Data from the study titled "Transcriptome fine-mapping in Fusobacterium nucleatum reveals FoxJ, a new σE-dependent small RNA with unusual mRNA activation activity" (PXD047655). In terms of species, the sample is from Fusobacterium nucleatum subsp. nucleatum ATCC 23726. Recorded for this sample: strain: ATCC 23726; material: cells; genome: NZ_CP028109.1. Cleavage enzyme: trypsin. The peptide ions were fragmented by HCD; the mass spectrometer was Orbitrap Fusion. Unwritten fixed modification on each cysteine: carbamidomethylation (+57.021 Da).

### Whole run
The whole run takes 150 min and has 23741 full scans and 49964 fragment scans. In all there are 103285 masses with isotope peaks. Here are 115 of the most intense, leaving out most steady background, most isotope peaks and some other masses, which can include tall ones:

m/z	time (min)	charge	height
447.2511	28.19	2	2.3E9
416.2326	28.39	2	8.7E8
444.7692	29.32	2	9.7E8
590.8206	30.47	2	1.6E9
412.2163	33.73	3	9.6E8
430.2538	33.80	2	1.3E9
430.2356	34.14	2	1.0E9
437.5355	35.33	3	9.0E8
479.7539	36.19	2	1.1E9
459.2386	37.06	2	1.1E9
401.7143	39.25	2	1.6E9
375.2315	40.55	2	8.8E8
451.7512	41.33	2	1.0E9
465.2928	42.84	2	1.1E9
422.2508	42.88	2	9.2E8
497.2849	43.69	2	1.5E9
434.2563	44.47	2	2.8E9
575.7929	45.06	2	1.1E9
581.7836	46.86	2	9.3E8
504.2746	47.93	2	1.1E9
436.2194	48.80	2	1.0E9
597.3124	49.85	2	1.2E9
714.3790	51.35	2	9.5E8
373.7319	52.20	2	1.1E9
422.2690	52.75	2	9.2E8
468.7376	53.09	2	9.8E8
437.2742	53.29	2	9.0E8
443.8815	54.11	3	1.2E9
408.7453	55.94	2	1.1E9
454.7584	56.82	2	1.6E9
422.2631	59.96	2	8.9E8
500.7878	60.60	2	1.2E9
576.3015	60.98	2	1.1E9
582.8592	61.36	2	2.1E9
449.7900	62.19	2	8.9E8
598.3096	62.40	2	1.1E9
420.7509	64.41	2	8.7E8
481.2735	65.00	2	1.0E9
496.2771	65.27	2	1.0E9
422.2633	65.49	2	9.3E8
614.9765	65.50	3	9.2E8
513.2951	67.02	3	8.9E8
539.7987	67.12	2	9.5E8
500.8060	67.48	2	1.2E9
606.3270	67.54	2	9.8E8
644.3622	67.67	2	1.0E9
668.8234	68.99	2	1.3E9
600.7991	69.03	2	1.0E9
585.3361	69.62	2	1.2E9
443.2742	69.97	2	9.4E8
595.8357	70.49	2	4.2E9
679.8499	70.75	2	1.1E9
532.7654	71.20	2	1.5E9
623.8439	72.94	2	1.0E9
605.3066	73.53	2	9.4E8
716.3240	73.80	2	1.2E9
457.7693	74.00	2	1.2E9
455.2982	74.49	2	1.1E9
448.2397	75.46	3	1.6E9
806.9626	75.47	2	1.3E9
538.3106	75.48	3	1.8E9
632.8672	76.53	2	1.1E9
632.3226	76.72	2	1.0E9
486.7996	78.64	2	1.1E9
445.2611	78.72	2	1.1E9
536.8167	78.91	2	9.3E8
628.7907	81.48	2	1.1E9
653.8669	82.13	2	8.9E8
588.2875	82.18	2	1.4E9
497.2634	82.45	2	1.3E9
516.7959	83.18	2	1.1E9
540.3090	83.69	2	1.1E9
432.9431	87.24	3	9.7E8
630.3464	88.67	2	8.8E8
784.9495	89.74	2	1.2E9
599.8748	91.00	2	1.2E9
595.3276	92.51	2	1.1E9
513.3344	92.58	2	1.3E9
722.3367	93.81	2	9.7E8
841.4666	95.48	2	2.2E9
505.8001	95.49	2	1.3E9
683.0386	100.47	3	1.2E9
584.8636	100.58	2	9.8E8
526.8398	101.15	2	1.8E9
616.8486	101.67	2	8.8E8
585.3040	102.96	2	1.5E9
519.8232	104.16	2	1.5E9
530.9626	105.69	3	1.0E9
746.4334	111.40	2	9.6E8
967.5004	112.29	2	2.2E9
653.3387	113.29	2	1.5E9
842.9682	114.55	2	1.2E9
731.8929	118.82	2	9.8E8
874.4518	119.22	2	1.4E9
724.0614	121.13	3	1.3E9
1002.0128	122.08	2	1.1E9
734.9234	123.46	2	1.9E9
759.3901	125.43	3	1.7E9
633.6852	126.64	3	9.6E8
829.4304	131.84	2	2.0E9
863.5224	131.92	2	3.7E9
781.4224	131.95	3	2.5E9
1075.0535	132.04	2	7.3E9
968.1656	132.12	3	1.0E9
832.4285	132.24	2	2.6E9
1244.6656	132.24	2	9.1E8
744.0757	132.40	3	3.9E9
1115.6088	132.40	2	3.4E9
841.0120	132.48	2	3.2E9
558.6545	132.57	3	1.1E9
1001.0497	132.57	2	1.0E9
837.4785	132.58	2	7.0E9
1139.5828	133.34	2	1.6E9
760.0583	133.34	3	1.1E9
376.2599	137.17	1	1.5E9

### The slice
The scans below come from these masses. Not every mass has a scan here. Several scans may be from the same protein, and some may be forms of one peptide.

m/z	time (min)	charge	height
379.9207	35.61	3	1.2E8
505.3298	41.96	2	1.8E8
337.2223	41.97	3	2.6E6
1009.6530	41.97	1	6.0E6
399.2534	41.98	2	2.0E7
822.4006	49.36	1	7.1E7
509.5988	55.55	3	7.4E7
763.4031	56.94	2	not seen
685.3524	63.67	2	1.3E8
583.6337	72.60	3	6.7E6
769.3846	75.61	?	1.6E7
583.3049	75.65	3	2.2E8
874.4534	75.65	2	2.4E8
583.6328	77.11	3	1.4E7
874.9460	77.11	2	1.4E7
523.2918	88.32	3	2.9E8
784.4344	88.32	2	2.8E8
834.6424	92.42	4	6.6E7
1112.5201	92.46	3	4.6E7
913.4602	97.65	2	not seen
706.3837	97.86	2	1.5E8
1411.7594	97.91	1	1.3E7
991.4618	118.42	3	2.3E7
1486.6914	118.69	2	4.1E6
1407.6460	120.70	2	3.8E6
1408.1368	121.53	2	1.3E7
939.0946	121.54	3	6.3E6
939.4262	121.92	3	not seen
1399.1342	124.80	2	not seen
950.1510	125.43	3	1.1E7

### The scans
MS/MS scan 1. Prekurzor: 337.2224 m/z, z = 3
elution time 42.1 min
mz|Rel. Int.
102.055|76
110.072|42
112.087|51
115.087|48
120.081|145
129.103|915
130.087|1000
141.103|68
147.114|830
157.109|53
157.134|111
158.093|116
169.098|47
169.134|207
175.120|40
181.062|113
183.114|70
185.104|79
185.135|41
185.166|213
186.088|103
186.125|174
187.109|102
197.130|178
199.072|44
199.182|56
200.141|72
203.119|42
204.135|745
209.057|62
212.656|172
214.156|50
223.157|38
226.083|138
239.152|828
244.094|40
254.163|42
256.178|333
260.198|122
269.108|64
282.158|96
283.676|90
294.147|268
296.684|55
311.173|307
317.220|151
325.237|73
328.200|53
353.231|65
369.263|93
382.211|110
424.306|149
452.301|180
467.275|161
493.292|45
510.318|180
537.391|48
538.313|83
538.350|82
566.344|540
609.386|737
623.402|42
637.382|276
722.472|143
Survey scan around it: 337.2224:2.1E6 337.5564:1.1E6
First choice: IVRPVNAIK (90%)
Protein: Pyruvate synthase (nifJ, D5RD18)
What each peak is:
147.114 → y1
260.198 → y2
369.263 → b3
185.135 → b3++
129.103 → y1-H2O
130.087 → y1-NH3
185.166 → a2
112.087 → Imm-R-NH3

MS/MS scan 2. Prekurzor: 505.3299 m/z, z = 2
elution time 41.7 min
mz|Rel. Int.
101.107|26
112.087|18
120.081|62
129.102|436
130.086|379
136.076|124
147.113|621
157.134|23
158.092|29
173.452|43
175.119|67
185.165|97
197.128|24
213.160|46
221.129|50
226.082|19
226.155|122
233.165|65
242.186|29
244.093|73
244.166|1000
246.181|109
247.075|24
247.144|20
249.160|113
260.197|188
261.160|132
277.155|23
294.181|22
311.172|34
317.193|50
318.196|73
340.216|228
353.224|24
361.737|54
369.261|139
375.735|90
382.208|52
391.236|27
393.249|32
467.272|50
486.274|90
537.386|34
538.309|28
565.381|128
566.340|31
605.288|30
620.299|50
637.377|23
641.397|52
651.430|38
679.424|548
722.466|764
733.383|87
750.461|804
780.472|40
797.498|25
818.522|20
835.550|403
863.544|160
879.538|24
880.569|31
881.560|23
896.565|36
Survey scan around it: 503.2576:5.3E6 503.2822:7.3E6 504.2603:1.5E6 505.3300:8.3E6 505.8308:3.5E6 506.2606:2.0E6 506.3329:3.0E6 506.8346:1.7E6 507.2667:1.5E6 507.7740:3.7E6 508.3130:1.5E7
The same neutral mass as scan 1, at another charge and at about the same time. Recurring here: that scan's b3, y1 and y2.
First choice: IVRPVNAIK (99%)
Protein: Pyruvate synthase (nifJ, D5RD18)
What each peak is:
147.113 → y1
260.197 → y2
641.397 → y6
797.498 → y7
896.565 → y8
213.160 → b2
369.261 → b3
565.381 → b5
679.424 → b6
340.216 → b6++
750.461 → b7
375.735 → b7++
863.544 → b8
129.102 → y1-H2O
130.086 → y1-NH3
242.186 → y2-H2O
780.472 → y7-NH3
879.538 → y8-NH3
185.165 → a2
537.386 → a5
651.430 → a6
722.466 → a7
835.550 → a8
197.128 → int. PV
311.172 → int. PVN
382.208 → int. PVNA
467.272 → int. RPVN
101.107 → Imm-K
112.087 → Imm-R-NH3

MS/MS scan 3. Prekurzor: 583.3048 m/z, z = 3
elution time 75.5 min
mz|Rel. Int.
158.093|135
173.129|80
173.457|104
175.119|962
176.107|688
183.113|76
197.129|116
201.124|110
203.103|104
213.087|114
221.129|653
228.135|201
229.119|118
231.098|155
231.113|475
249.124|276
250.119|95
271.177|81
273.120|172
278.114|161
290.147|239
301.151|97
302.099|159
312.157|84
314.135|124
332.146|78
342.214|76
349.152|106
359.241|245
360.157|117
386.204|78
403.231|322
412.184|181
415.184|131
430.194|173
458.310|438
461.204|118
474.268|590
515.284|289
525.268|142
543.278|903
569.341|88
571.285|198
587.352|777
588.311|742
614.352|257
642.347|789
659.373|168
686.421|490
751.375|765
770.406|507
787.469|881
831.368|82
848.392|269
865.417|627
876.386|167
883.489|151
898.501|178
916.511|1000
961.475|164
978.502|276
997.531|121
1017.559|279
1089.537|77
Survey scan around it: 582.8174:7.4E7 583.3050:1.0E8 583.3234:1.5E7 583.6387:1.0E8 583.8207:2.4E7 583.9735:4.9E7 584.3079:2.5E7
First choice: KGDEIVQLNYNAIDR (99%)
Protein: Pyruvate synthase (nifJ, D5RD18)
What each peak is:
175.119 → y1
290.147 → y2
403.231 → y3
474.268 → y4
588.311 → y5
751.375 → y6
865.417 → y7
978.502 → y8
301.151 → b3
430.194 → b4
543.278 → b5
642.347 → b6
770.406 → b7
883.489 → b8
997.531 → b9
158.093 → y1-NH3
273.120 → y2-NH3
386.204 → y3-NH3
571.285 → y5-NH3
848.392 → y7-NH3
961.475 → y8-NH3
1089.537 → y9-NH3
412.184 → b4-H2O
525.268 → b5-H2O
515.284 → a5
614.352 → a6
201.124 → int. ID-CO
228.135 → int. VQ
229.119 → int. ID
250.119 → int. NY-CO
278.114 → int. NY
302.099 → int. GDE
349.152 → int. YNA
415.184 → int. GDEI
Likely co-fragmented peptide: FTETVEVALR [z=2] - b2 249.124, y3 359.241, y4 458.310, y5 587.352, y6 686.421, y7 787.469, y8 916.511, y9 1017.559

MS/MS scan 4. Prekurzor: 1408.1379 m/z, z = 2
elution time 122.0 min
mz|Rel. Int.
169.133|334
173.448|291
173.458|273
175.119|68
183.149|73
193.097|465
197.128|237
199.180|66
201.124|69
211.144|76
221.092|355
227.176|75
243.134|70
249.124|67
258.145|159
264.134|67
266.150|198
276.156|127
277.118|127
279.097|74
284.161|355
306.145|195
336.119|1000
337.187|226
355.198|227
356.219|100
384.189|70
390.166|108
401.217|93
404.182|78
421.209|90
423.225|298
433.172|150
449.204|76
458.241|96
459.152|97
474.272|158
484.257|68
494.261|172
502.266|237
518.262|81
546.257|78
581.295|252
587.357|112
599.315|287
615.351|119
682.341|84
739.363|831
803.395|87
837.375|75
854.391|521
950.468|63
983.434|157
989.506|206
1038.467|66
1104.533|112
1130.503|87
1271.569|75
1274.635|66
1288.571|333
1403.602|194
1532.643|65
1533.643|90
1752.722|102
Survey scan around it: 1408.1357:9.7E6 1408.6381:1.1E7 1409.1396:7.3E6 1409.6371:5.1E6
First choice: GYDLPVSAFLGYEDGTFEN[+0.9840]GTSAFEK (99%)
Protein: Pyruvate synthase (nifJ, D5RD18)
What each peak is:
276.156 → y2
423.225 → y3
494.261 → y4
581.295 → y5
682.341 → y6
739.363 → y7
854.391 → y8
983.434 → y9
1130.503 → y10
1288.571 → y12
1403.602 → y13
1532.643 → y14
1752.722 → y16
221.092 → b2
336.119 → b3
449.204 → b4
546.257 → b5
803.395 → b8
950.468 → b9
258.145 → y2-H2O
193.097 → a2
421.209 → a4
518.262 → a5
169.133 → int. PV-CO
183.149 → int. LP-CO
197.128 → int. PV
211.144 → int. LP
249.124 → int. TF
266.150 → int. PVS-H2O
277.118 → int. FE
279.097 → int. YD
284.161 → int. PVS
306.145 → int. SAF
355.198 → int. PVSA
502.266 → int. PVSAF
615.351 → int. PVSAFL
1533.643 → y14 isotope

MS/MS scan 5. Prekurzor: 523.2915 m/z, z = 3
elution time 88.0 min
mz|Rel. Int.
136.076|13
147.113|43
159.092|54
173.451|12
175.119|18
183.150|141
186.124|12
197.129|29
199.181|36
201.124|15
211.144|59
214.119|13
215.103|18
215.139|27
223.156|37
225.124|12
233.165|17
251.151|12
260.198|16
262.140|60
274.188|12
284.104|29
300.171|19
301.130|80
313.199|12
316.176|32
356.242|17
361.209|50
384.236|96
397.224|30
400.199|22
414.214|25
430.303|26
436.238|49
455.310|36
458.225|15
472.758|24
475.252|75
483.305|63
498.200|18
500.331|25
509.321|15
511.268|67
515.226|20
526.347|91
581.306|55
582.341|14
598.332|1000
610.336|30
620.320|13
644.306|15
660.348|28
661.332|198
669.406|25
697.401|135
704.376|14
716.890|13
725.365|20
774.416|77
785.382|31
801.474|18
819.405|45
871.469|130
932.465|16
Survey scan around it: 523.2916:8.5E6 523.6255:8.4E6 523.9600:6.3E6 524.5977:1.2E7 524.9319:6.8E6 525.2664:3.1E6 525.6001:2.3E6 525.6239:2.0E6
First choice: RGVAVDVPIWNVDK (99%)
Protein: Pyruvate synthase (nifJ, D5RD18)
What each peak is:
147.113 → y1
262.140 → y2
361.209 → y3
475.252 → y4
661.332 → y5
774.416 → y6
871.469 → y7
436.238 → y7++
313.199 → b3
384.236 → b4
483.305 → b5
598.332 → b6
697.401 → b7
458.225 → y4-NH3
644.306 → y5-NH3
581.306 → b6-NH3
356.242 → a4
455.310 → a5
669.406 → a7
183.150 → int. PI-CO
186.124 → int. NV-CO
197.129 → int. VP
211.144 → int. PI
214.119 → int. NV
215.103 → int. VD
300.171 → int. IW
301.130 → int. WN
397.224 → int. PIW
400.199 → int. WNV
414.214 → int. IWN
511.268 → int. PIWN
515.226 → int. WNVD
610.336 → int. PIWNV
725.365 → int. PIWNVD
159.092 → Imm-W

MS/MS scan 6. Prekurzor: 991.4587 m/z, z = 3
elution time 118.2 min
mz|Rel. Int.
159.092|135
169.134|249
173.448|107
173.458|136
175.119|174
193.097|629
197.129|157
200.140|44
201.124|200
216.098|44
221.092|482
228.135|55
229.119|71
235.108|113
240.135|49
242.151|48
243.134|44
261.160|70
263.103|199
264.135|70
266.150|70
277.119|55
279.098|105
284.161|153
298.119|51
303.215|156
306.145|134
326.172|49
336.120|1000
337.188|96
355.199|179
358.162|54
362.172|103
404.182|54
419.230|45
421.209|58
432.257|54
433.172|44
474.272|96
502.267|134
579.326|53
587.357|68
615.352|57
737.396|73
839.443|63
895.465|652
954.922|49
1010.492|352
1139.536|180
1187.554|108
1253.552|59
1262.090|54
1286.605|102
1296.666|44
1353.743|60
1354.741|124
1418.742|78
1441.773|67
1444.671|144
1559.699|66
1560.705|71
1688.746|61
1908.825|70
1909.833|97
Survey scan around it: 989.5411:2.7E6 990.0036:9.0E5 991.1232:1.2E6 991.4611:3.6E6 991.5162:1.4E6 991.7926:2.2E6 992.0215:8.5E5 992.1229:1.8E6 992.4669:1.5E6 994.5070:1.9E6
First choice: GYDLPVSAFLGYEDGTFEN[+0.9840]GTSAFEKR with an M+1 precursor (90%)
Protein: Pyruvate synthase (nifJ, D5RD18)
What each peak is:
175.119 → y1
303.215 → y2
432.257 → y3
579.326 → y4
737.396 → y6
895.465 → y8
1010.492 → y9
1139.536 → y10
1286.605 → y11
1444.671 → y13
1559.699 → y14
1688.746 → y15
1908.825 → y17
954.922 → y17++
1262.090 → y23++
221.092 → b2
336.120 → b3
193.097 → a2
169.134 → int. PV-CO
197.129 → int. PV
201.124 → int. DL-CO
229.119 → int. DL
261.160 → int. FL
266.150 → int. PVS-H2O
277.119 → int. FE
279.098 → int. YD
284.161 → int. PVS
306.145 → int. SAF
326.172 → int. DLP
355.199 → int. PVSA
419.230 → int. SAFL
502.267 → int. PVSAF
615.352 → int. PVSAFL
1560.705 → y14 isotope
1909.833 → y17 isotope

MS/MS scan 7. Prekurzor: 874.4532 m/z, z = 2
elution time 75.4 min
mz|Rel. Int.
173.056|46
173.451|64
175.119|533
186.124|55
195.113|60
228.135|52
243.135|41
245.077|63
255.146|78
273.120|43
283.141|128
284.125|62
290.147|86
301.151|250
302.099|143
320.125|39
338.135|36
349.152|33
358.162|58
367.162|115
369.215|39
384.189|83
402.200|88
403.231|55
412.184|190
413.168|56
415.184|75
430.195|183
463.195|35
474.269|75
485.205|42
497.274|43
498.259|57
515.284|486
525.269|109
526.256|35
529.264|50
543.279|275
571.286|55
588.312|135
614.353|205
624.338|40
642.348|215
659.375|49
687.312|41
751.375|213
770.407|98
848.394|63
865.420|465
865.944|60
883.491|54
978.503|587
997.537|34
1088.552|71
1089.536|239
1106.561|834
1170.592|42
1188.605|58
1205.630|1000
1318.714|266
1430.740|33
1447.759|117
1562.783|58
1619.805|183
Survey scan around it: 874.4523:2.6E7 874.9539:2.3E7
Same neutral mass as scan 3, in a different charge state and at about the same time. The peaks in common include that scan's y1, y2, y3, y4, y5, y6, y7 and y8.
First choice: KGDEIVQLNYNAIDR (99%)
Protein: Pyruvate synthase (nifJ, D5RD18)
What each peak is:
175.119 → y1
290.147 → y2
403.231 → y3
474.269 → y4
588.312 → y5
751.375 → y6
865.420 → y7
978.503 → y8
1106.561 → y9
1205.630 → y10
1318.714 → y11
1447.759 → y12
1562.783 → y13
1619.805 → y14
186.124 → b2
301.151 → b3
430.195 → b4
543.279 → b5
642.348 → b6
770.407 → b7
883.491 → b8
997.537 → b9
273.120 → y2-NH3
571.286 → y5-NH3
848.394 → y7-NH3
1088.552 → y9-H2O
1089.536 → y9-NH3
1188.605 → y10-NH3
1430.740 → y12-NH3
283.141 → b3-H2O
284.125 → b3-NH3
412.184 → b4-H2O
413.168 → b4-NH3
525.269 → b5-H2O
526.256 → b5-NH3
624.338 → b6-H2O
402.200 → a4
515.284 → a5
614.353 → a6
865.944 → p-NH3++
173.056 → int. GD
228.135 → int. VQ
243.135 → int. EI
245.077 → int. DE
302.099 → int. GDE
349.152 → int. YNA
358.162 → int. DEI
415.184 → int. GDEI
463.195 → int. NYNA

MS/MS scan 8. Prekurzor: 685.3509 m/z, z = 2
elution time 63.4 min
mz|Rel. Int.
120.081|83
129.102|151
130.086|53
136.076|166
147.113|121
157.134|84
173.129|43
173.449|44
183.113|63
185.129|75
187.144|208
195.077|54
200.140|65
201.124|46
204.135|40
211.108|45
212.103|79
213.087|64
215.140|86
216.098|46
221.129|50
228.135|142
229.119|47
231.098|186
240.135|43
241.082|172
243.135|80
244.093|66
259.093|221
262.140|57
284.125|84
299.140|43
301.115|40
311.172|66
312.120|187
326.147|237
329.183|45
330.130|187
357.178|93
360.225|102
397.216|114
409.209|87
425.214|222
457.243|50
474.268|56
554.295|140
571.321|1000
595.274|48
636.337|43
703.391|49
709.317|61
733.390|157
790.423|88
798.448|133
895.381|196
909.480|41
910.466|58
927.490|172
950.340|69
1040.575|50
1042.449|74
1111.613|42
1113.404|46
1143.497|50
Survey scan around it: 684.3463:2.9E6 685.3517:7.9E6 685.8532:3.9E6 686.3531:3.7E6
First choice: EEAIENIPNNVK (50%) or EEALENIPNNVK (50%)
Mass alone cannot separate the I and L versions.
Protein: Pyruvate synthase (nifJ, D5RD18)
What each peak is (best match):
147.113 → y1
360.225 → y3
474.268 → y4
571.321 → y5
798.448 → y7
927.490 → y8
1040.575 → y9
1111.613 → y10
259.093 → b2
330.130 → b3
129.102 → y1-H2O
130.086 → y1-NH3
457.243 → y4-NH3
554.295 → y5-NH3
909.480 → y8-H2O
910.466 → y8-NH3
241.082 → b2-H2O
312.120 → b3-H2O
231.098 → a2
157.134 → int. AI-CO
185.129 → int. AI
212.103 → int. PN
215.140 → int. IE-CO
216.098 → int. EN-CO
243.135 → int. IE
244.093 → int. EN
326.147 → int. PNN
357.178 → int. IEN
425.214 → int. PNNV
Likely co-fragmented peptide: INTFGENGEFDK [z=2] - b2 228.135, y2 262.140, b3 329.183, y3 409.209, y5 595.274, y6 709.317, y8 895.381, y9 1042.449, y10 1143.497

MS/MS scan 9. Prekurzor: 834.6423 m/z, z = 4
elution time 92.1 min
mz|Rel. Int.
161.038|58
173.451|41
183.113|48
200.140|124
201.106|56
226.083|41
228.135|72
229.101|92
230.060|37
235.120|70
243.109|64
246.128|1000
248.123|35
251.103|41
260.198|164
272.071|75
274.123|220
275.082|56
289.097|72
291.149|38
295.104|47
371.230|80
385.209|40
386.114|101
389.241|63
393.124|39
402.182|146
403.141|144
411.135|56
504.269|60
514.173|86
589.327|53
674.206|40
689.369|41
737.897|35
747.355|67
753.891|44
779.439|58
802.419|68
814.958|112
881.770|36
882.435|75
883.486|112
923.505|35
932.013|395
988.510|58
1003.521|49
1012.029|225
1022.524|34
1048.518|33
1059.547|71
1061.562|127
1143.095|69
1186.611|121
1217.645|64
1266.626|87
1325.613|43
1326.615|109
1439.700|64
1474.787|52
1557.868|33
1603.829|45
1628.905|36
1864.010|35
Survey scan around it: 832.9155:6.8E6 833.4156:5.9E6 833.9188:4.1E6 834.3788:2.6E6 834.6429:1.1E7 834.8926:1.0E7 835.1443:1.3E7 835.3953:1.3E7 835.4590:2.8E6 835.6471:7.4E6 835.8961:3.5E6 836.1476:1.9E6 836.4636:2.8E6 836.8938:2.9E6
First choice: CIQCNQCSYVCPHAAIRPFLINEDELK (99%)
Protein: Pyruvate synthase (nifJ, D5RD18)
What each peak is:
260.198 → y2
389.241 → y3
504.269 → y4
747.355 → y6
1217.645 → y10
1557.868 → y13
779.439 → y13++
1628.905 → y14
814.958 → y14++
883.486 → y15++
589.327 → y15+++
932.013 → y16++
1012.029 → y17++
1061.562 → y18++
1143.095 → y19++
1186.611 → y20++
1266.626 → y21++
274.123 → b2
402.182 → b3
371.230 → y3-H2O
923.505 → y16-NH3++
1003.521 → y17-NH3++
246.128 → a2
200.140 → int. IN-CO
228.135 → int. IN
235.120 → int. PH
243.109 → int. NQ
251.103 → int. SY
275.082 → int. CN
289.097 → int. QC
393.124 → int. CSY-H2O
403.141 → int. QCN
411.135 → int. CSY

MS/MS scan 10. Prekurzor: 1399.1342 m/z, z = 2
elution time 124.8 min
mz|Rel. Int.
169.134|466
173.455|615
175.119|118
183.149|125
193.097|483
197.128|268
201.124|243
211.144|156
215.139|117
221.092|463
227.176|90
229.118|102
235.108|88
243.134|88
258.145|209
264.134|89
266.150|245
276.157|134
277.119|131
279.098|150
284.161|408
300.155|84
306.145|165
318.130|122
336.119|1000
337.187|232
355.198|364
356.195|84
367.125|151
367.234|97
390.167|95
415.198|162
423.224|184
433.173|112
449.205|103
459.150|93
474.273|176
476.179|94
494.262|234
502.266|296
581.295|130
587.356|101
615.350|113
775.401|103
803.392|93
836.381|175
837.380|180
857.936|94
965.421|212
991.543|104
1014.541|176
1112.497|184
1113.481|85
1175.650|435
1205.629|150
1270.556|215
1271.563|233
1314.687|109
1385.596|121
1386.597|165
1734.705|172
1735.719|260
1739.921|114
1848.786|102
Compared with scan 4, the neutral mass is about 18.01 Da lighter. The peaks in common include scan 4's b2, b3, b4, b8, y2, y3, y4 and y5. Shifted by that mass: scan 4's y8 to 836.381, y9 to 965.421, y10 to 1112.497, y12 to 1270.556, y13 to 1385.596.
First choice: GYDLPVSAFLGYEDGTFEN[-17.0265]GTSAFEK (70%)
Protein: Pyruvate synthase (nifJ, D5RD18), if the peptide is right
What each peak is:
276.157 → y2
423.224 → y3
494.262 → y4
581.295 → y5
836.381 → y8
965.421 → y9
1112.497 → y10
1270.556 → y12
1385.596 → y13
1734.705 → y16
221.092 → b2
336.119 → b3
449.205 → b4
803.392 → b8
258.145 → y2-H2O
193.097 → a2
775.401 → a8
266.150 → int. PVS-H2O
284.161 → int. PVS
306.145 → int. SAF
355.198 → int. PVSA
502.266 → int. PVSAF
615.350 → int. PVSAFL
837.380 → y8 isotope
1271.563 → y12 isotope
1386.597 → y13 isotope
1735.719 → y16 isotope

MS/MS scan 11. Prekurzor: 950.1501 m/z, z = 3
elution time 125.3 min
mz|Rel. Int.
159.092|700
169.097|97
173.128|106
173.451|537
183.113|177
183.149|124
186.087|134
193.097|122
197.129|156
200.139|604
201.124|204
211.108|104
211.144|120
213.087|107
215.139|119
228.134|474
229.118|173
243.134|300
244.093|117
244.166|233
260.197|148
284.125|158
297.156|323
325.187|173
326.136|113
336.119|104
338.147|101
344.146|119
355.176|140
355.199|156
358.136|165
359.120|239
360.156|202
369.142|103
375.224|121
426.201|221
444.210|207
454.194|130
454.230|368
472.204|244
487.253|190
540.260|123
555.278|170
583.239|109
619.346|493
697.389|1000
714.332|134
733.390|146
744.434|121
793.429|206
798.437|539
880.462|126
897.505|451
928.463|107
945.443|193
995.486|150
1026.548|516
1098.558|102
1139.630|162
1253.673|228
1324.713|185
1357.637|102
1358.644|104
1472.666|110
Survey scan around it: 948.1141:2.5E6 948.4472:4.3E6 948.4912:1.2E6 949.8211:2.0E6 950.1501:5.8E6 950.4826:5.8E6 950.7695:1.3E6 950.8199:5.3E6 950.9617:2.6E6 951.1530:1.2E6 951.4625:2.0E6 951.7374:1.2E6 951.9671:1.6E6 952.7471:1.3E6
First choice: GAN[+0.9840]DIIEIEVDPAWANLEVTPLNEPK (95%)
Protein: Pyruvate synthase (nifJ, D5RD18)
What each peak is:
244.166 → y2
487.253 → y4
697.389 → y6
798.437 → y7
897.505 → y8
1026.548 → y9
1139.630 → y10
1253.673 → y11
1324.713 → y12
244.093 → b3
359.120 → b4
472.204 → b5
714.332 → b7
355.199 → y3-H2O
454.194 → b5-H2O
444.210 → a5
284.125 → int. DPA
325.187 → int. PLN
344.146 → int. N[+0.9840]DI
355.176 → int. PAW
454.230 → int. PLNE
540.260 → int. PAWAN
159.092 → Imm-W

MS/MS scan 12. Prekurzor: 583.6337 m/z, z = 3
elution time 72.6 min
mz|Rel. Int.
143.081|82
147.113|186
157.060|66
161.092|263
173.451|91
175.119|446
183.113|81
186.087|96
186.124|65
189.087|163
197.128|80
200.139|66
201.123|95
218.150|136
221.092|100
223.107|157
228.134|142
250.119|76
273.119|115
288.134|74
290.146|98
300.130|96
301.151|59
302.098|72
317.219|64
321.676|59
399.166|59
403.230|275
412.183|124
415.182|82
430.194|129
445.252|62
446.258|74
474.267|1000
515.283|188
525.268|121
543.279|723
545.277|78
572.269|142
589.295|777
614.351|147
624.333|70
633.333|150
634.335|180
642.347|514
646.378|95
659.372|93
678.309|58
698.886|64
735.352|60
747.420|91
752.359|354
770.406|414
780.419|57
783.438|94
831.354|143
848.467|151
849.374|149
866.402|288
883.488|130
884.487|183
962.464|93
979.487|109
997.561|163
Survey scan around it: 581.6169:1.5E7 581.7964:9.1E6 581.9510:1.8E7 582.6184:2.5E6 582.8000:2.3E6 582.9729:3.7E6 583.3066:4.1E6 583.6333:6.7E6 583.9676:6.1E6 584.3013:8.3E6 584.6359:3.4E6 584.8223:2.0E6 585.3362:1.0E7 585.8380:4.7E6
Relative to scan 3, this peptide measures about 0.99 Da heavier. Recurring here: that scan's b5, b6, b7, b8, y1, y2, y3 and y4. Shifted by that mass: scan 3's y5 to 589.295, y6 to 752.359, y7 to 866.402, y8 to 979.487.
First choice: KGDEIVQLNYN[+0.9840]AIDR (99%)
Protein: Pyruvate synthase (nifJ, D5RD18)
What each peak is:
175.119 → y1
290.146 → y2
403.230 → y3
474.267 → y4
589.295 → y5
752.359 → y6
866.402 → y7
979.487 → y8
186.124 → b2
301.151 → b3
430.194 → b4
543.279 → b5
642.347 → b6
321.676 → b6++
770.406 → b7
883.488 → b8
273.119 → y2-NH3
572.269 → y5-NH3
849.374 → y7-NH3
962.464 → y8-NH3
412.183 → b4-H2O
525.268 → b5-H2O
624.333 → b6-H2O
515.283 → a5
614.351 → a6
200.139 → int. VQ-CO
228.134 → int. VQ
302.098 → int. GDE
415.182 → int. GDEI

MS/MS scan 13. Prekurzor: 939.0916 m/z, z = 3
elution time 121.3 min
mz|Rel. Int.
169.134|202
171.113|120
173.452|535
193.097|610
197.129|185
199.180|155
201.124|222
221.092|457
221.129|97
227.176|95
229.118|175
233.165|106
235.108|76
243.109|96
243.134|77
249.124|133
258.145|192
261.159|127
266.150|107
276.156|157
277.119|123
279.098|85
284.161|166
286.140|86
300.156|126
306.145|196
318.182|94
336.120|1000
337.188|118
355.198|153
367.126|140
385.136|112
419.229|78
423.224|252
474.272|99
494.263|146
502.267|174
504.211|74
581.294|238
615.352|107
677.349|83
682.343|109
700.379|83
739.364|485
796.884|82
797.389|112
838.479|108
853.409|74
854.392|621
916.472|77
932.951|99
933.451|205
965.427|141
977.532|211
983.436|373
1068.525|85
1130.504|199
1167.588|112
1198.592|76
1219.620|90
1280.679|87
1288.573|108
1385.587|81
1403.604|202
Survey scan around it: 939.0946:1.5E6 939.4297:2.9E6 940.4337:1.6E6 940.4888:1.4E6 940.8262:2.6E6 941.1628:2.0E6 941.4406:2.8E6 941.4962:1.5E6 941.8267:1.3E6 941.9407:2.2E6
The same neutral mass as scan 4, in a different charge state. Recurring here: that scan's y5, y6, y7, y8, y9, y10, y12 and y13.
First choice: GYDLPVSAFLGYEDGTFEN[+0.9840]GTSAFEK (99%)
Protein: Pyruvate synthase (nifJ, D5RD18)
What each peak is:
276.156 → y2
423.224 → y3
494.263 → y4
581.294 → y5
682.343 → y6
739.364 → y7
854.392 → y8
983.436 → y9
1130.504 → y10
1288.573 → y12
1403.604 → y13
221.092 → b2
336.120 → b3
258.145 → y2-H2O
965.427 → y9-H2O
1385.587 → y13-H2O
193.097 → a2
169.134 → int. PV-CO
171.113 → int. LG
197.129 → int. PV
201.124 → int. DL-CO
221.129 → int. TF-CO
229.118 → int. DL
233.165 → int. FL-CO
249.124 → int. TF
261.159 → int. FL
266.150 → int. PVS-H2O
277.119 → int. FE
279.098 → int. YD
284.161 → int. PVS
306.145 → int. SAF
318.182 → int. FLG
355.198 → int. PVSA
419.229 → int. SAFL
502.267 → int. PVSAF
615.352 → int. PVSAFL

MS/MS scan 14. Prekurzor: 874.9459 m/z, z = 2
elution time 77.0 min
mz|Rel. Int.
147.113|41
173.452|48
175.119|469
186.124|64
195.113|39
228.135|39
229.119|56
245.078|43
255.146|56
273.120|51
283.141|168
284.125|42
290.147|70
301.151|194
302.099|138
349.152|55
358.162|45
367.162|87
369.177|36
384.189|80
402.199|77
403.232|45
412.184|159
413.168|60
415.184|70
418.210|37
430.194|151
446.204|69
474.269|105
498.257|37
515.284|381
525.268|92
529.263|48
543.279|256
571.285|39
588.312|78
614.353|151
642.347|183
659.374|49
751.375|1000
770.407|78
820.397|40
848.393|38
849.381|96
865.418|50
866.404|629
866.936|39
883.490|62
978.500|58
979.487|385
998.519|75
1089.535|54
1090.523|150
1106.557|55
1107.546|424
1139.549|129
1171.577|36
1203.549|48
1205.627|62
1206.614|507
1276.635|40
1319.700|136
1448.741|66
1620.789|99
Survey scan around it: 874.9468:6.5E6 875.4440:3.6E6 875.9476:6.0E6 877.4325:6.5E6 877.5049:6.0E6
The same neutral mass as scan 12, in a different charge state, but 4 min later. A modification may sit on another residue here, which would move the fragments between the two sites. Recurring here: scan 12's b7, b8, y1, y2, y3, y4, y7 and y8.
First choice: KGDEIVQLN[+0.9840]YNAIDR (99%)
Protein: Pyruvate synthase (nifJ, D5RD18)
What each peak is:
175.119 → y1
290.147 → y2
403.232 → y3
474.269 → y4
588.312 → y5
751.375 → y6
866.404 → y7
979.487 → y8
1107.546 → y9
1206.614 → y10
1319.700 → y11
1448.741 → y12
1620.789 → y14
186.124 → b2
301.151 → b3
430.194 → b4
543.279 → b5
642.347 → b6
770.407 → b7
883.490 → b8
998.519 → b9
273.120 → y2-NH3
571.285 → y5-NH3
848.393 → y7-H2O
849.381 → y7-NH3
1089.535 → y9-H2O
1090.523 → y9-NH3
283.141 → b3-H2O
284.125 → b3-NH3
412.184 → b4-H2O
413.168 → b4-NH3
525.268 → b5-H2O
402.199 → a4
515.284 → a5
614.353 → a6
228.135 → int. VQ
229.119 → int. LN[+0.9840]
245.078 → int. DE
302.099 → int. GDE
349.152 → int. YNA
358.162 → int. DEI
415.184 → int. GDEI

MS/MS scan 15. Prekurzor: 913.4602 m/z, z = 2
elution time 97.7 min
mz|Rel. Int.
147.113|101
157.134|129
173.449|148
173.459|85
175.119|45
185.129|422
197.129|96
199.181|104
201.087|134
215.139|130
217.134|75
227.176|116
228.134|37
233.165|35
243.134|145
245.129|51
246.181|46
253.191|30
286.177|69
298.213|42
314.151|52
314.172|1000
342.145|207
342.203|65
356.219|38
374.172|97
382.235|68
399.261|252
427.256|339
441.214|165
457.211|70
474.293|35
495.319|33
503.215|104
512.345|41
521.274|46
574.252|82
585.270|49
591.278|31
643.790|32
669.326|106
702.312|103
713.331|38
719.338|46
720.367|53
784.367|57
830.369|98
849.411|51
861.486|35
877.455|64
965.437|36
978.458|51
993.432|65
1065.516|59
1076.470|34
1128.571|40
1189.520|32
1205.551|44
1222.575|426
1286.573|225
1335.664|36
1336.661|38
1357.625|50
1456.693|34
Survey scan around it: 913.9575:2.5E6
First choice: LAEIIPFEEAQQYM[+15.9949]K (99%)
Protein: Pyruvate synthase (nifJ, D5RD18)
What each peak is:
147.113 → y1
457.211 → y3
585.270 → y4
713.331 → y5
784.367 → y6
1189.520 → y9
1286.573 → y10
643.790 → y10++
185.129 → b2
314.172 → b3
427.256 → b4
521.274 → y4-CH4SO
720.367 → y6-CH4SO
849.411 → y7-CH4SO
978.458 → y8-CH4SO
1222.575 → y10-CH4SO
1335.664 → y11-CH4SO
157.134 → a2
286.177 → a3
399.261 → a4
356.219 → int. EII
374.172 → int. PFE
503.215 → int. PFEE
574.252 → int. PFEEA
702.312 → int. PFEEAQ
1336.661 → y11-CH4SO isotope

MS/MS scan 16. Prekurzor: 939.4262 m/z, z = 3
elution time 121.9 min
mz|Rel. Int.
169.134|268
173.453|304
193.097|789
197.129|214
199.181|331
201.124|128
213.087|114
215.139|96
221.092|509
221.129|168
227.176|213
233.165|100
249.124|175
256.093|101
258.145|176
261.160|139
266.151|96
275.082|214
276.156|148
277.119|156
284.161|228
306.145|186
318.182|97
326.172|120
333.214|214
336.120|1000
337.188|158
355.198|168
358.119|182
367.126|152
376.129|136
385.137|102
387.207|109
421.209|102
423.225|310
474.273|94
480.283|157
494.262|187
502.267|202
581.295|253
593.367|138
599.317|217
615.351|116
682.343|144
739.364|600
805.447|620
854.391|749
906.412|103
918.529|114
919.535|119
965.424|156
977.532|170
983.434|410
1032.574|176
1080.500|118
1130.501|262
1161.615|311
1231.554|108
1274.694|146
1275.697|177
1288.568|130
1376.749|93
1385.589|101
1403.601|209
First choice: GYDLPVSAFLGYEDGTFEN[+0.9840]GTSAFEK with an M+1 precursor (90%)
Protein: Pyruvate synthase (nifJ, D5RD18)
What each peak is:
276.156 → y2
423.225 → y3
494.262 → y4
581.295 → y5
682.343 → y6
739.364 → y7
854.391 → y8
983.434 → y9
1130.501 → y10
1231.554 → y11
1288.568 → y12
1403.601 → y13
221.092 → b2
336.120 → b3
258.145 → y2-H2O
965.424 → y9-H2O
1385.589 → y13-H2O
193.097 → a2
169.134 → int. PV-CO
197.129 → int. PV
221.129 → int. TF-CO
233.165 → int. FL-CO
249.124 → int. TF
261.160 → int. FL
266.151 → int. PVS-H2O
277.119 → int. FE
284.161 → int. PVS
306.145 → int. SAF
318.182 → int. FLG
326.172 → int. DLP
355.198 → int. PVSA
502.267 → int. PVSAF
615.351 → int. PVSAFL

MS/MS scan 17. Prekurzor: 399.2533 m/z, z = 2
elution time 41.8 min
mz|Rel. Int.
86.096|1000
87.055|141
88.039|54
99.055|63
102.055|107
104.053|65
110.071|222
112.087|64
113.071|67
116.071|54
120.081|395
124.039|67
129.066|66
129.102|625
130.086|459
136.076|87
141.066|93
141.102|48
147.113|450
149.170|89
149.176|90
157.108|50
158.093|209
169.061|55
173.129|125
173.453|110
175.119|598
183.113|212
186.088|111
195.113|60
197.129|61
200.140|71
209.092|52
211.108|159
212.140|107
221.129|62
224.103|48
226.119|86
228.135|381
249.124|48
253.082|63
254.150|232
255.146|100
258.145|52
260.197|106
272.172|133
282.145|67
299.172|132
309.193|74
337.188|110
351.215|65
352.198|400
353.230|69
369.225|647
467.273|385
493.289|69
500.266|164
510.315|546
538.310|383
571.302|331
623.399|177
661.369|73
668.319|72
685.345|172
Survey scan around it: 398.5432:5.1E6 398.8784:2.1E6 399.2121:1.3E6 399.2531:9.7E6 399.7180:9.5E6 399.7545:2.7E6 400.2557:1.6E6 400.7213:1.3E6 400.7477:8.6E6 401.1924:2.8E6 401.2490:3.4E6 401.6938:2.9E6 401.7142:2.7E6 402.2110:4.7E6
Relative to scan 2, this peptide measures about 212.15 Da lighter. The two peak together, so the shorter may have broken off the longer in the ion source. The peaks in common include that scan's y1 and y2. Shifted by that mass: scan 2's b5 to 353.230 (b3 here), b6 to 467.273 (b4 here), b7 to 538.310 (b5 here).
First choice: RPVNAIK (90%)
Protein: Pyruvate synthase (nifJ, D5RD18)
What each peak is:
147.113 → y1
260.197 → y2
353.230 → b3
467.273 → b4
538.310 → b5
129.102 → y1-H2O
130.086 → y1-NH3
510.315 → a5
299.172 → int. NAI
86.096 → Imm-L/I
87.055 → Imm-N
112.087 → Imm-R-NH3

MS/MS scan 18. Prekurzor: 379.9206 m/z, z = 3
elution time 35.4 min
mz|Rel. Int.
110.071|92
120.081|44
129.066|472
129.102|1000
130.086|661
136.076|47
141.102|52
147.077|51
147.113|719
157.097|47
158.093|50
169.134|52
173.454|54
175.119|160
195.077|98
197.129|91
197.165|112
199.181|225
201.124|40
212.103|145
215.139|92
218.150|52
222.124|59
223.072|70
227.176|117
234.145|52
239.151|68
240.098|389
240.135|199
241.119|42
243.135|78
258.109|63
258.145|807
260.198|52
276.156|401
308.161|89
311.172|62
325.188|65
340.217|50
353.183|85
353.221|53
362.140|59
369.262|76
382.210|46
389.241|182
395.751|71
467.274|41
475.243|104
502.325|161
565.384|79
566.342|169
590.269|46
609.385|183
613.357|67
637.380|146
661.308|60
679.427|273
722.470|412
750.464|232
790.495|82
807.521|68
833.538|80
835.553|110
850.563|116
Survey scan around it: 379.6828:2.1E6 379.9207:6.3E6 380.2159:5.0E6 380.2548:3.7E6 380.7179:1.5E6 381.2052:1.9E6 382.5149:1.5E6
First choice: no peptide assigned

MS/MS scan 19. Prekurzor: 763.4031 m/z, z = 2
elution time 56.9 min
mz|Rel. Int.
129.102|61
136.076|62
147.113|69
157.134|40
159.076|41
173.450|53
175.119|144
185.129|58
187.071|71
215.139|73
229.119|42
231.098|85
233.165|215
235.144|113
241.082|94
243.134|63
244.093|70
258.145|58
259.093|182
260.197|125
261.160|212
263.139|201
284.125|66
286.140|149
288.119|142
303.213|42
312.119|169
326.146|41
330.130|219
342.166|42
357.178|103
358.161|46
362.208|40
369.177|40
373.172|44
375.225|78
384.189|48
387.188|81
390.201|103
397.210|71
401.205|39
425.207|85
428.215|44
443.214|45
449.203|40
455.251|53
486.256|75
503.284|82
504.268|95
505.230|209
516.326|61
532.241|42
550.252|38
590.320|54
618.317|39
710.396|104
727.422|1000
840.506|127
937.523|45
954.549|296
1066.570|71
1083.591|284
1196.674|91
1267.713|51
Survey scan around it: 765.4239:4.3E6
First choice: EEAIENIPNNVKR (50%) or EEALENIPNNVKR (50%)
Mass alone cannot separate the I and L versions.
Protein: Pyruvate synthase (nifJ, D5RD18)
What each peak is (best match):
175.119 → y1
303.213 → y2
516.326 → y4
727.422 → y6
840.506 → y7
954.549 → y8
1083.591 → y9
1196.674 → y10
1267.713 → y11
259.093 → b2
330.130 → b3
443.214 → b4
710.396 → y6-NH3
937.523 → y8-NH3
1066.570 → y9-NH3
241.082 → b2-H2O
312.119 → b3-H2O
425.207 → b4-H2O
231.098 → a2
157.134 → int. AI-CO
185.129 → int. AI
215.139 → int. IE-CO
243.134 → int. IE
244.093 → int. EN
326.146 → int. PNN
357.178 → int. IEN
428.215 → int. AIEN

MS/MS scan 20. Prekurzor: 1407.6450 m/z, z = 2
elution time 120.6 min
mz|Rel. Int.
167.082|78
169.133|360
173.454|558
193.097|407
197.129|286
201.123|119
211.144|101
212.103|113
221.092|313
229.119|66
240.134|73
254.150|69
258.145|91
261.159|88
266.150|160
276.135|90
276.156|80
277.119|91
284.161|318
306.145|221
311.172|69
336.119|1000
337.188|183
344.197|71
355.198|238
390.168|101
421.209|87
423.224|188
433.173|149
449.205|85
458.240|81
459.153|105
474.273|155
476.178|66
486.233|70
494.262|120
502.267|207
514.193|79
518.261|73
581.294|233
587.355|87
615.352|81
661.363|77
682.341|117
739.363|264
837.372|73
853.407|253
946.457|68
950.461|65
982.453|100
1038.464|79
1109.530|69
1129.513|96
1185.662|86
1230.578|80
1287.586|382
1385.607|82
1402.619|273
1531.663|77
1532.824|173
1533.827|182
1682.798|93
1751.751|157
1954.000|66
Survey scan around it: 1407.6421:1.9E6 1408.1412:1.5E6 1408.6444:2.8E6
Relative to scan 13, this peptide measures about 0.98 Da lighter. The peaks in common include scan 13's b2, b3, y2, y3, y4, y5, y6 and y7. Moved by the same mass: scan 13's y8 to 853.407, y9 to 982.453, y10 to 1129.513, y12 to 1287.586, y13 to 1402.619.
First choice: GYDLPVSAFLGYEDGTFENGTSAFEK (99%)
Protein: Pyruvate synthase (nifJ, D5RD18)
What each peak is:
276.156 → y2
423.224 → y3
494.262 → y4
581.294 → y5
682.341 → y6
739.363 → y7
853.407 → y8
982.453 → y9
1129.513 → y10
1287.586 → y12
1402.619 → y13
1531.663 → y14
1751.751 → y16
221.092 → b2
336.119 → b3
449.205 → b4
950.461 → b9
258.145 → y2-H2O
193.097 → a2
421.209 → a4
169.133 → int. PV-CO
197.129 → int. PV
201.123 → int. DL-CO
211.144 → int. LP
229.119 → int. DL
261.159 → int. FL
266.150 → int. PVS-H2O
277.119 → int. FE
284.161 → int. PVS
306.145 → int. SAF
355.198 → int. PVSA
502.267 → int. PVSAF
615.352 → int. PVSAFL

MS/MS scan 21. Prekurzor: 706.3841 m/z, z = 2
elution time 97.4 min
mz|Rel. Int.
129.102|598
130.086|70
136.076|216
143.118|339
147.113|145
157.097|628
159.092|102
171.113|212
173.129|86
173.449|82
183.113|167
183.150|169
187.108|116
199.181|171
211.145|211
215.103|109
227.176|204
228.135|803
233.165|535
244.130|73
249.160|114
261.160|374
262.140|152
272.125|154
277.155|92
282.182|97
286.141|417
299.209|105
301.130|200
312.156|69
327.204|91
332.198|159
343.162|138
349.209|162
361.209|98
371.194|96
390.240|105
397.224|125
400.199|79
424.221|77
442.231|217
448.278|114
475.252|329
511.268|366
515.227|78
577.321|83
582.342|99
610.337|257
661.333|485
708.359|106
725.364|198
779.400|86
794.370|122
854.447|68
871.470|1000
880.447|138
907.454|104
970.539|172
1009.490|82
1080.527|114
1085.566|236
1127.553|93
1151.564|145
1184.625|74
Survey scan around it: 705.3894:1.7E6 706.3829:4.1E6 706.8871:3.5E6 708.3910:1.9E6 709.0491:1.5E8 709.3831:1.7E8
Against scan 5, the neutral mass is about 156.10 Da lighter. The peaks in common include scan 5's y1, y2, y3, y4, y5 and y7. Moved by the same mass: that scan's b3 to 157.097 (b2 here), b4 to 228.135 (b3 here), b5 to 327.204 (b4 here), b6 to 442.231 (b5 here).
First choice: GVAVDVPIWNVDK (99%)
Protein: Pyruvate synthase (nifJ, D5RD18)
What each peak is:
147.113 → y1
262.140 → y2
361.209 → y3
475.252 → y4
661.333 → y5
871.470 → y7
970.539 → y8
1085.566 → y9
1184.625 → y10
157.097 → b2
228.135 → b3
327.204 → b4
442.231 → b5
130.086 → y1-NH3
244.130 → y2-H2O
854.447 → y7-NH3
424.221 → b5-H2O
129.102 → a2
299.209 → a4
143.118 → int. VA-CO
171.113 → int. VA
183.150 → int. PI-CO
187.108 → int. VD-CO
211.145 → int. PI
215.103 → int. VD
286.141 → int. AVD
301.130 → int. WN
312.156 → int. DVP
397.224 → int. PIW
400.199 → int. WNV
511.268 → int. PIWN
515.227 → int. WNVD
610.337 → int. PIWNV
725.364 → int. PIWNVD
159.092 → Imm-W

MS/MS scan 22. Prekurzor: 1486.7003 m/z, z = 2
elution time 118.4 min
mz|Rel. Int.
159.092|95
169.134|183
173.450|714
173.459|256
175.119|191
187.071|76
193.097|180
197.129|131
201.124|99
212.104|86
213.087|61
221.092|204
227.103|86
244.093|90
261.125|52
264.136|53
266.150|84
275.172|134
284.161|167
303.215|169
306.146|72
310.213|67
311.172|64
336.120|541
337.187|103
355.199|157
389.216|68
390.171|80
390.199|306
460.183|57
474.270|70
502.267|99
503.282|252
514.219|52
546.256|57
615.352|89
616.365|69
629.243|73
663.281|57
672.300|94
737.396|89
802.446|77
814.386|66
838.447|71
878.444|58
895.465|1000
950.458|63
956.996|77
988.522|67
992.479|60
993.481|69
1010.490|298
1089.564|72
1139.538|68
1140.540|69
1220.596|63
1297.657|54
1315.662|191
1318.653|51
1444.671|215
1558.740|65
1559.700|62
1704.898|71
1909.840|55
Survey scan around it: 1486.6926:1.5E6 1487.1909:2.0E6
First choice: GYDLPVSAFLGYEDGTFEN[+0.9840]GTSAFEKR with an M+1 precursor (90%)
Protein: Pyruvate synthase (nifJ, D5RD18)
What each peak is:
175.119 → y1
303.215 → y2
737.396 → y6
838.447 → y7
895.465 → y8
1010.490 → y9
1139.538 → y10
1444.671 → y13
1559.700 → y14
221.092 → b2
336.120 → b3
546.256 → b5
950.458 → b9
878.444 → y8-NH3
992.479 → y9-H2O
193.097 → a2
169.134 → int. PV-CO
197.129 → int. PV
266.150 → int. PVS-H2O
284.161 → int. PVS
306.146 → int. SAF
310.213 → int. LPV
355.199 → int. PVSA
389.216 → int. AFLG
502.267 → int. PVSAF
615.352 → int. PVSAFL
993.481 → y9-H2O isotope
1140.540 → y10 isotope

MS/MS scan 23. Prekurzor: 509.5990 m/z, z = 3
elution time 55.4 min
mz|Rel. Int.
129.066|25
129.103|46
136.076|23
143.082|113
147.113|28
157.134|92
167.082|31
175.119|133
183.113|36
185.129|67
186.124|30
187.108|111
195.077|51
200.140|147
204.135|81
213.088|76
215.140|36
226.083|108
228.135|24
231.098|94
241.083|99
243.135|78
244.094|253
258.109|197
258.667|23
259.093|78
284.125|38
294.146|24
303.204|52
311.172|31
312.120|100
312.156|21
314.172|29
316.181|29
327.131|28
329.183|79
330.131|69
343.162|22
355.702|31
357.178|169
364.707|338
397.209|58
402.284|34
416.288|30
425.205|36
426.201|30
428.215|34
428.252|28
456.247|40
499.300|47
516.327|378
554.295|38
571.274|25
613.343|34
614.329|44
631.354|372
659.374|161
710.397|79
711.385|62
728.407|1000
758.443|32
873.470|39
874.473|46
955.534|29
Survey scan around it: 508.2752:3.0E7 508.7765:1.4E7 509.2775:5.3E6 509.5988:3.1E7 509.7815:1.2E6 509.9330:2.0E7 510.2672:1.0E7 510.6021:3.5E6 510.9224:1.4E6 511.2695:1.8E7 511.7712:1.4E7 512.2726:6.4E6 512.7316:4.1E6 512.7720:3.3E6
First choice: EEAIENIPN[+0.9840]NVKR (50%) or EEALENIPN[+0.9840]NVKR (50%)
Mass alone cannot separate the I and L versions.
Protein: Pyruvate synthase (nifJ, D5RD18)
What each peak is (best match):
175.119 → y1
402.284 → y3
516.327 → y4
258.667 → y4++
631.354 → y5
316.181 → y5++
728.407 → y6
364.707 → y6++
955.534 → y8
259.093 → b2
330.131 → b3
499.300 → y4-NH3
614.329 → y5-NH3
711.385 → y6-NH3
241.083 → b2-H2O
312.120 → b3-H2O
425.205 → b4-H2O
231.098 → a2
157.134 → int. AI-CO
185.129 → int. AI
200.140 → int. NI-CO
213.088 → int. PN[+0.9840]
215.140 → int. IE-CO
226.083 → int. EN-H2O
228.135 → int. NI
243.135 → int. IE
244.094 → int. EN
314.172 → int. EAI
327.131 → int. PN[+0.9840]N
357.178 → int. IEN
426.201 → int. PN[+0.9840]NV
428.215 → int. AIEN
554.295 → int. PN[+0.9840]NVK

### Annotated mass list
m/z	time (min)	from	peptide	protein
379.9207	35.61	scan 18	unlabelled	-
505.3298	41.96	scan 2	IVRPVNAIK	nifJ
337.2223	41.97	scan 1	IVRPVNAIK	nifJ
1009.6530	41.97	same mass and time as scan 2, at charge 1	IVRPVNAIK	nifJ
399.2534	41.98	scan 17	RPVNAIK	nifJ
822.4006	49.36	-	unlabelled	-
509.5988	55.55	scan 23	EEAIENIPN[+0.9840]NVKR (I or L uncertain)	nifJ
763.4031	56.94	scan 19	EEAIENIPNNVKR (I or L uncertain)	nifJ
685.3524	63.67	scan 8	EEAIENIPNNVK (I or L uncertain)	nifJ
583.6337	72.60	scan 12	KGDEIVQLNYN[+0.9840]AIDR	nifJ
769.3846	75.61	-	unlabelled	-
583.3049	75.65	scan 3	KGDEIVQLNYNAIDR	nifJ
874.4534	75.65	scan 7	KGDEIVQLNYNAIDR	nifJ
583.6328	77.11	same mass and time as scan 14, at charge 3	KGDEIVQLN[+0.9840]YNAIDR	nifJ
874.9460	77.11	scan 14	KGDEIVQLN[+0.9840]YNAIDR	nifJ
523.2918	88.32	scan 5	RGVAVDVPIWNVDK	nifJ
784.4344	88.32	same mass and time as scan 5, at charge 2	RGVAVDVPIWNVDK	nifJ
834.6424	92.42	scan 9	CIQCNQCSYVCPHAAIRPFLINEDELK	nifJ
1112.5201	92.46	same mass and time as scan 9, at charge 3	CIQCNQCSYVCPHAAIRPFLINEDELK	nifJ
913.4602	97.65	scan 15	LAEIIPFEEAQQYM[+15.9949]K	nifJ
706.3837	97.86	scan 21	GVAVDVPIWNVDK	nifJ
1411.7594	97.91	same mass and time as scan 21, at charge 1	GVAVDVPIWNVDK	nifJ
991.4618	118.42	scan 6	GYDLPVSAFLGYEDGTFEN[+0.9840]GTSAFEKR with an M+1 precursor	nifJ
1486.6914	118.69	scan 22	GYDLPVSAFLGYEDGTFEN[+0.9840]GTSAFEKR with an M+1 precursor	nifJ
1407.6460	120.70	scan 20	GYDLPVSAFLGYEDGTFENGTSAFEK	nifJ
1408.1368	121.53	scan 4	GYDLPVSAFLGYEDGTFEN[+0.9840]GTSAFEK	nifJ
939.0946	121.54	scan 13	GYDLPVSAFLGYEDGTFEN[+0.9840]GTSAFEK	nifJ
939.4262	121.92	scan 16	GYDLPVSAFLGYEDGTFEN[+0.9840]GTSAFEK with an M+1 precursor	nifJ
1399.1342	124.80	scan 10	GYDLPVSAFLGYEDGTFEN[-17.0265]GTSAFEK (uncertain)	nifJ, if the peptide is right
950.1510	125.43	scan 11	GAN[+0.9840]DIIEIEVDPAWANLEVTPLNEPK	nifJ

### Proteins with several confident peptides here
- Scans 1, 2, 3, 4, 5, 6, 7, 8, 9, 11, 12, 13, 14, 15, 16, 17, 19, 20, 21, 22 and 23: 12 peptides of Pyruvate synthase (nifJ, D5RD18). These scans cover residues 518-530, 568-582, 592-632 and 650-725 of its 1188 residues. Scan 10 may belong here too.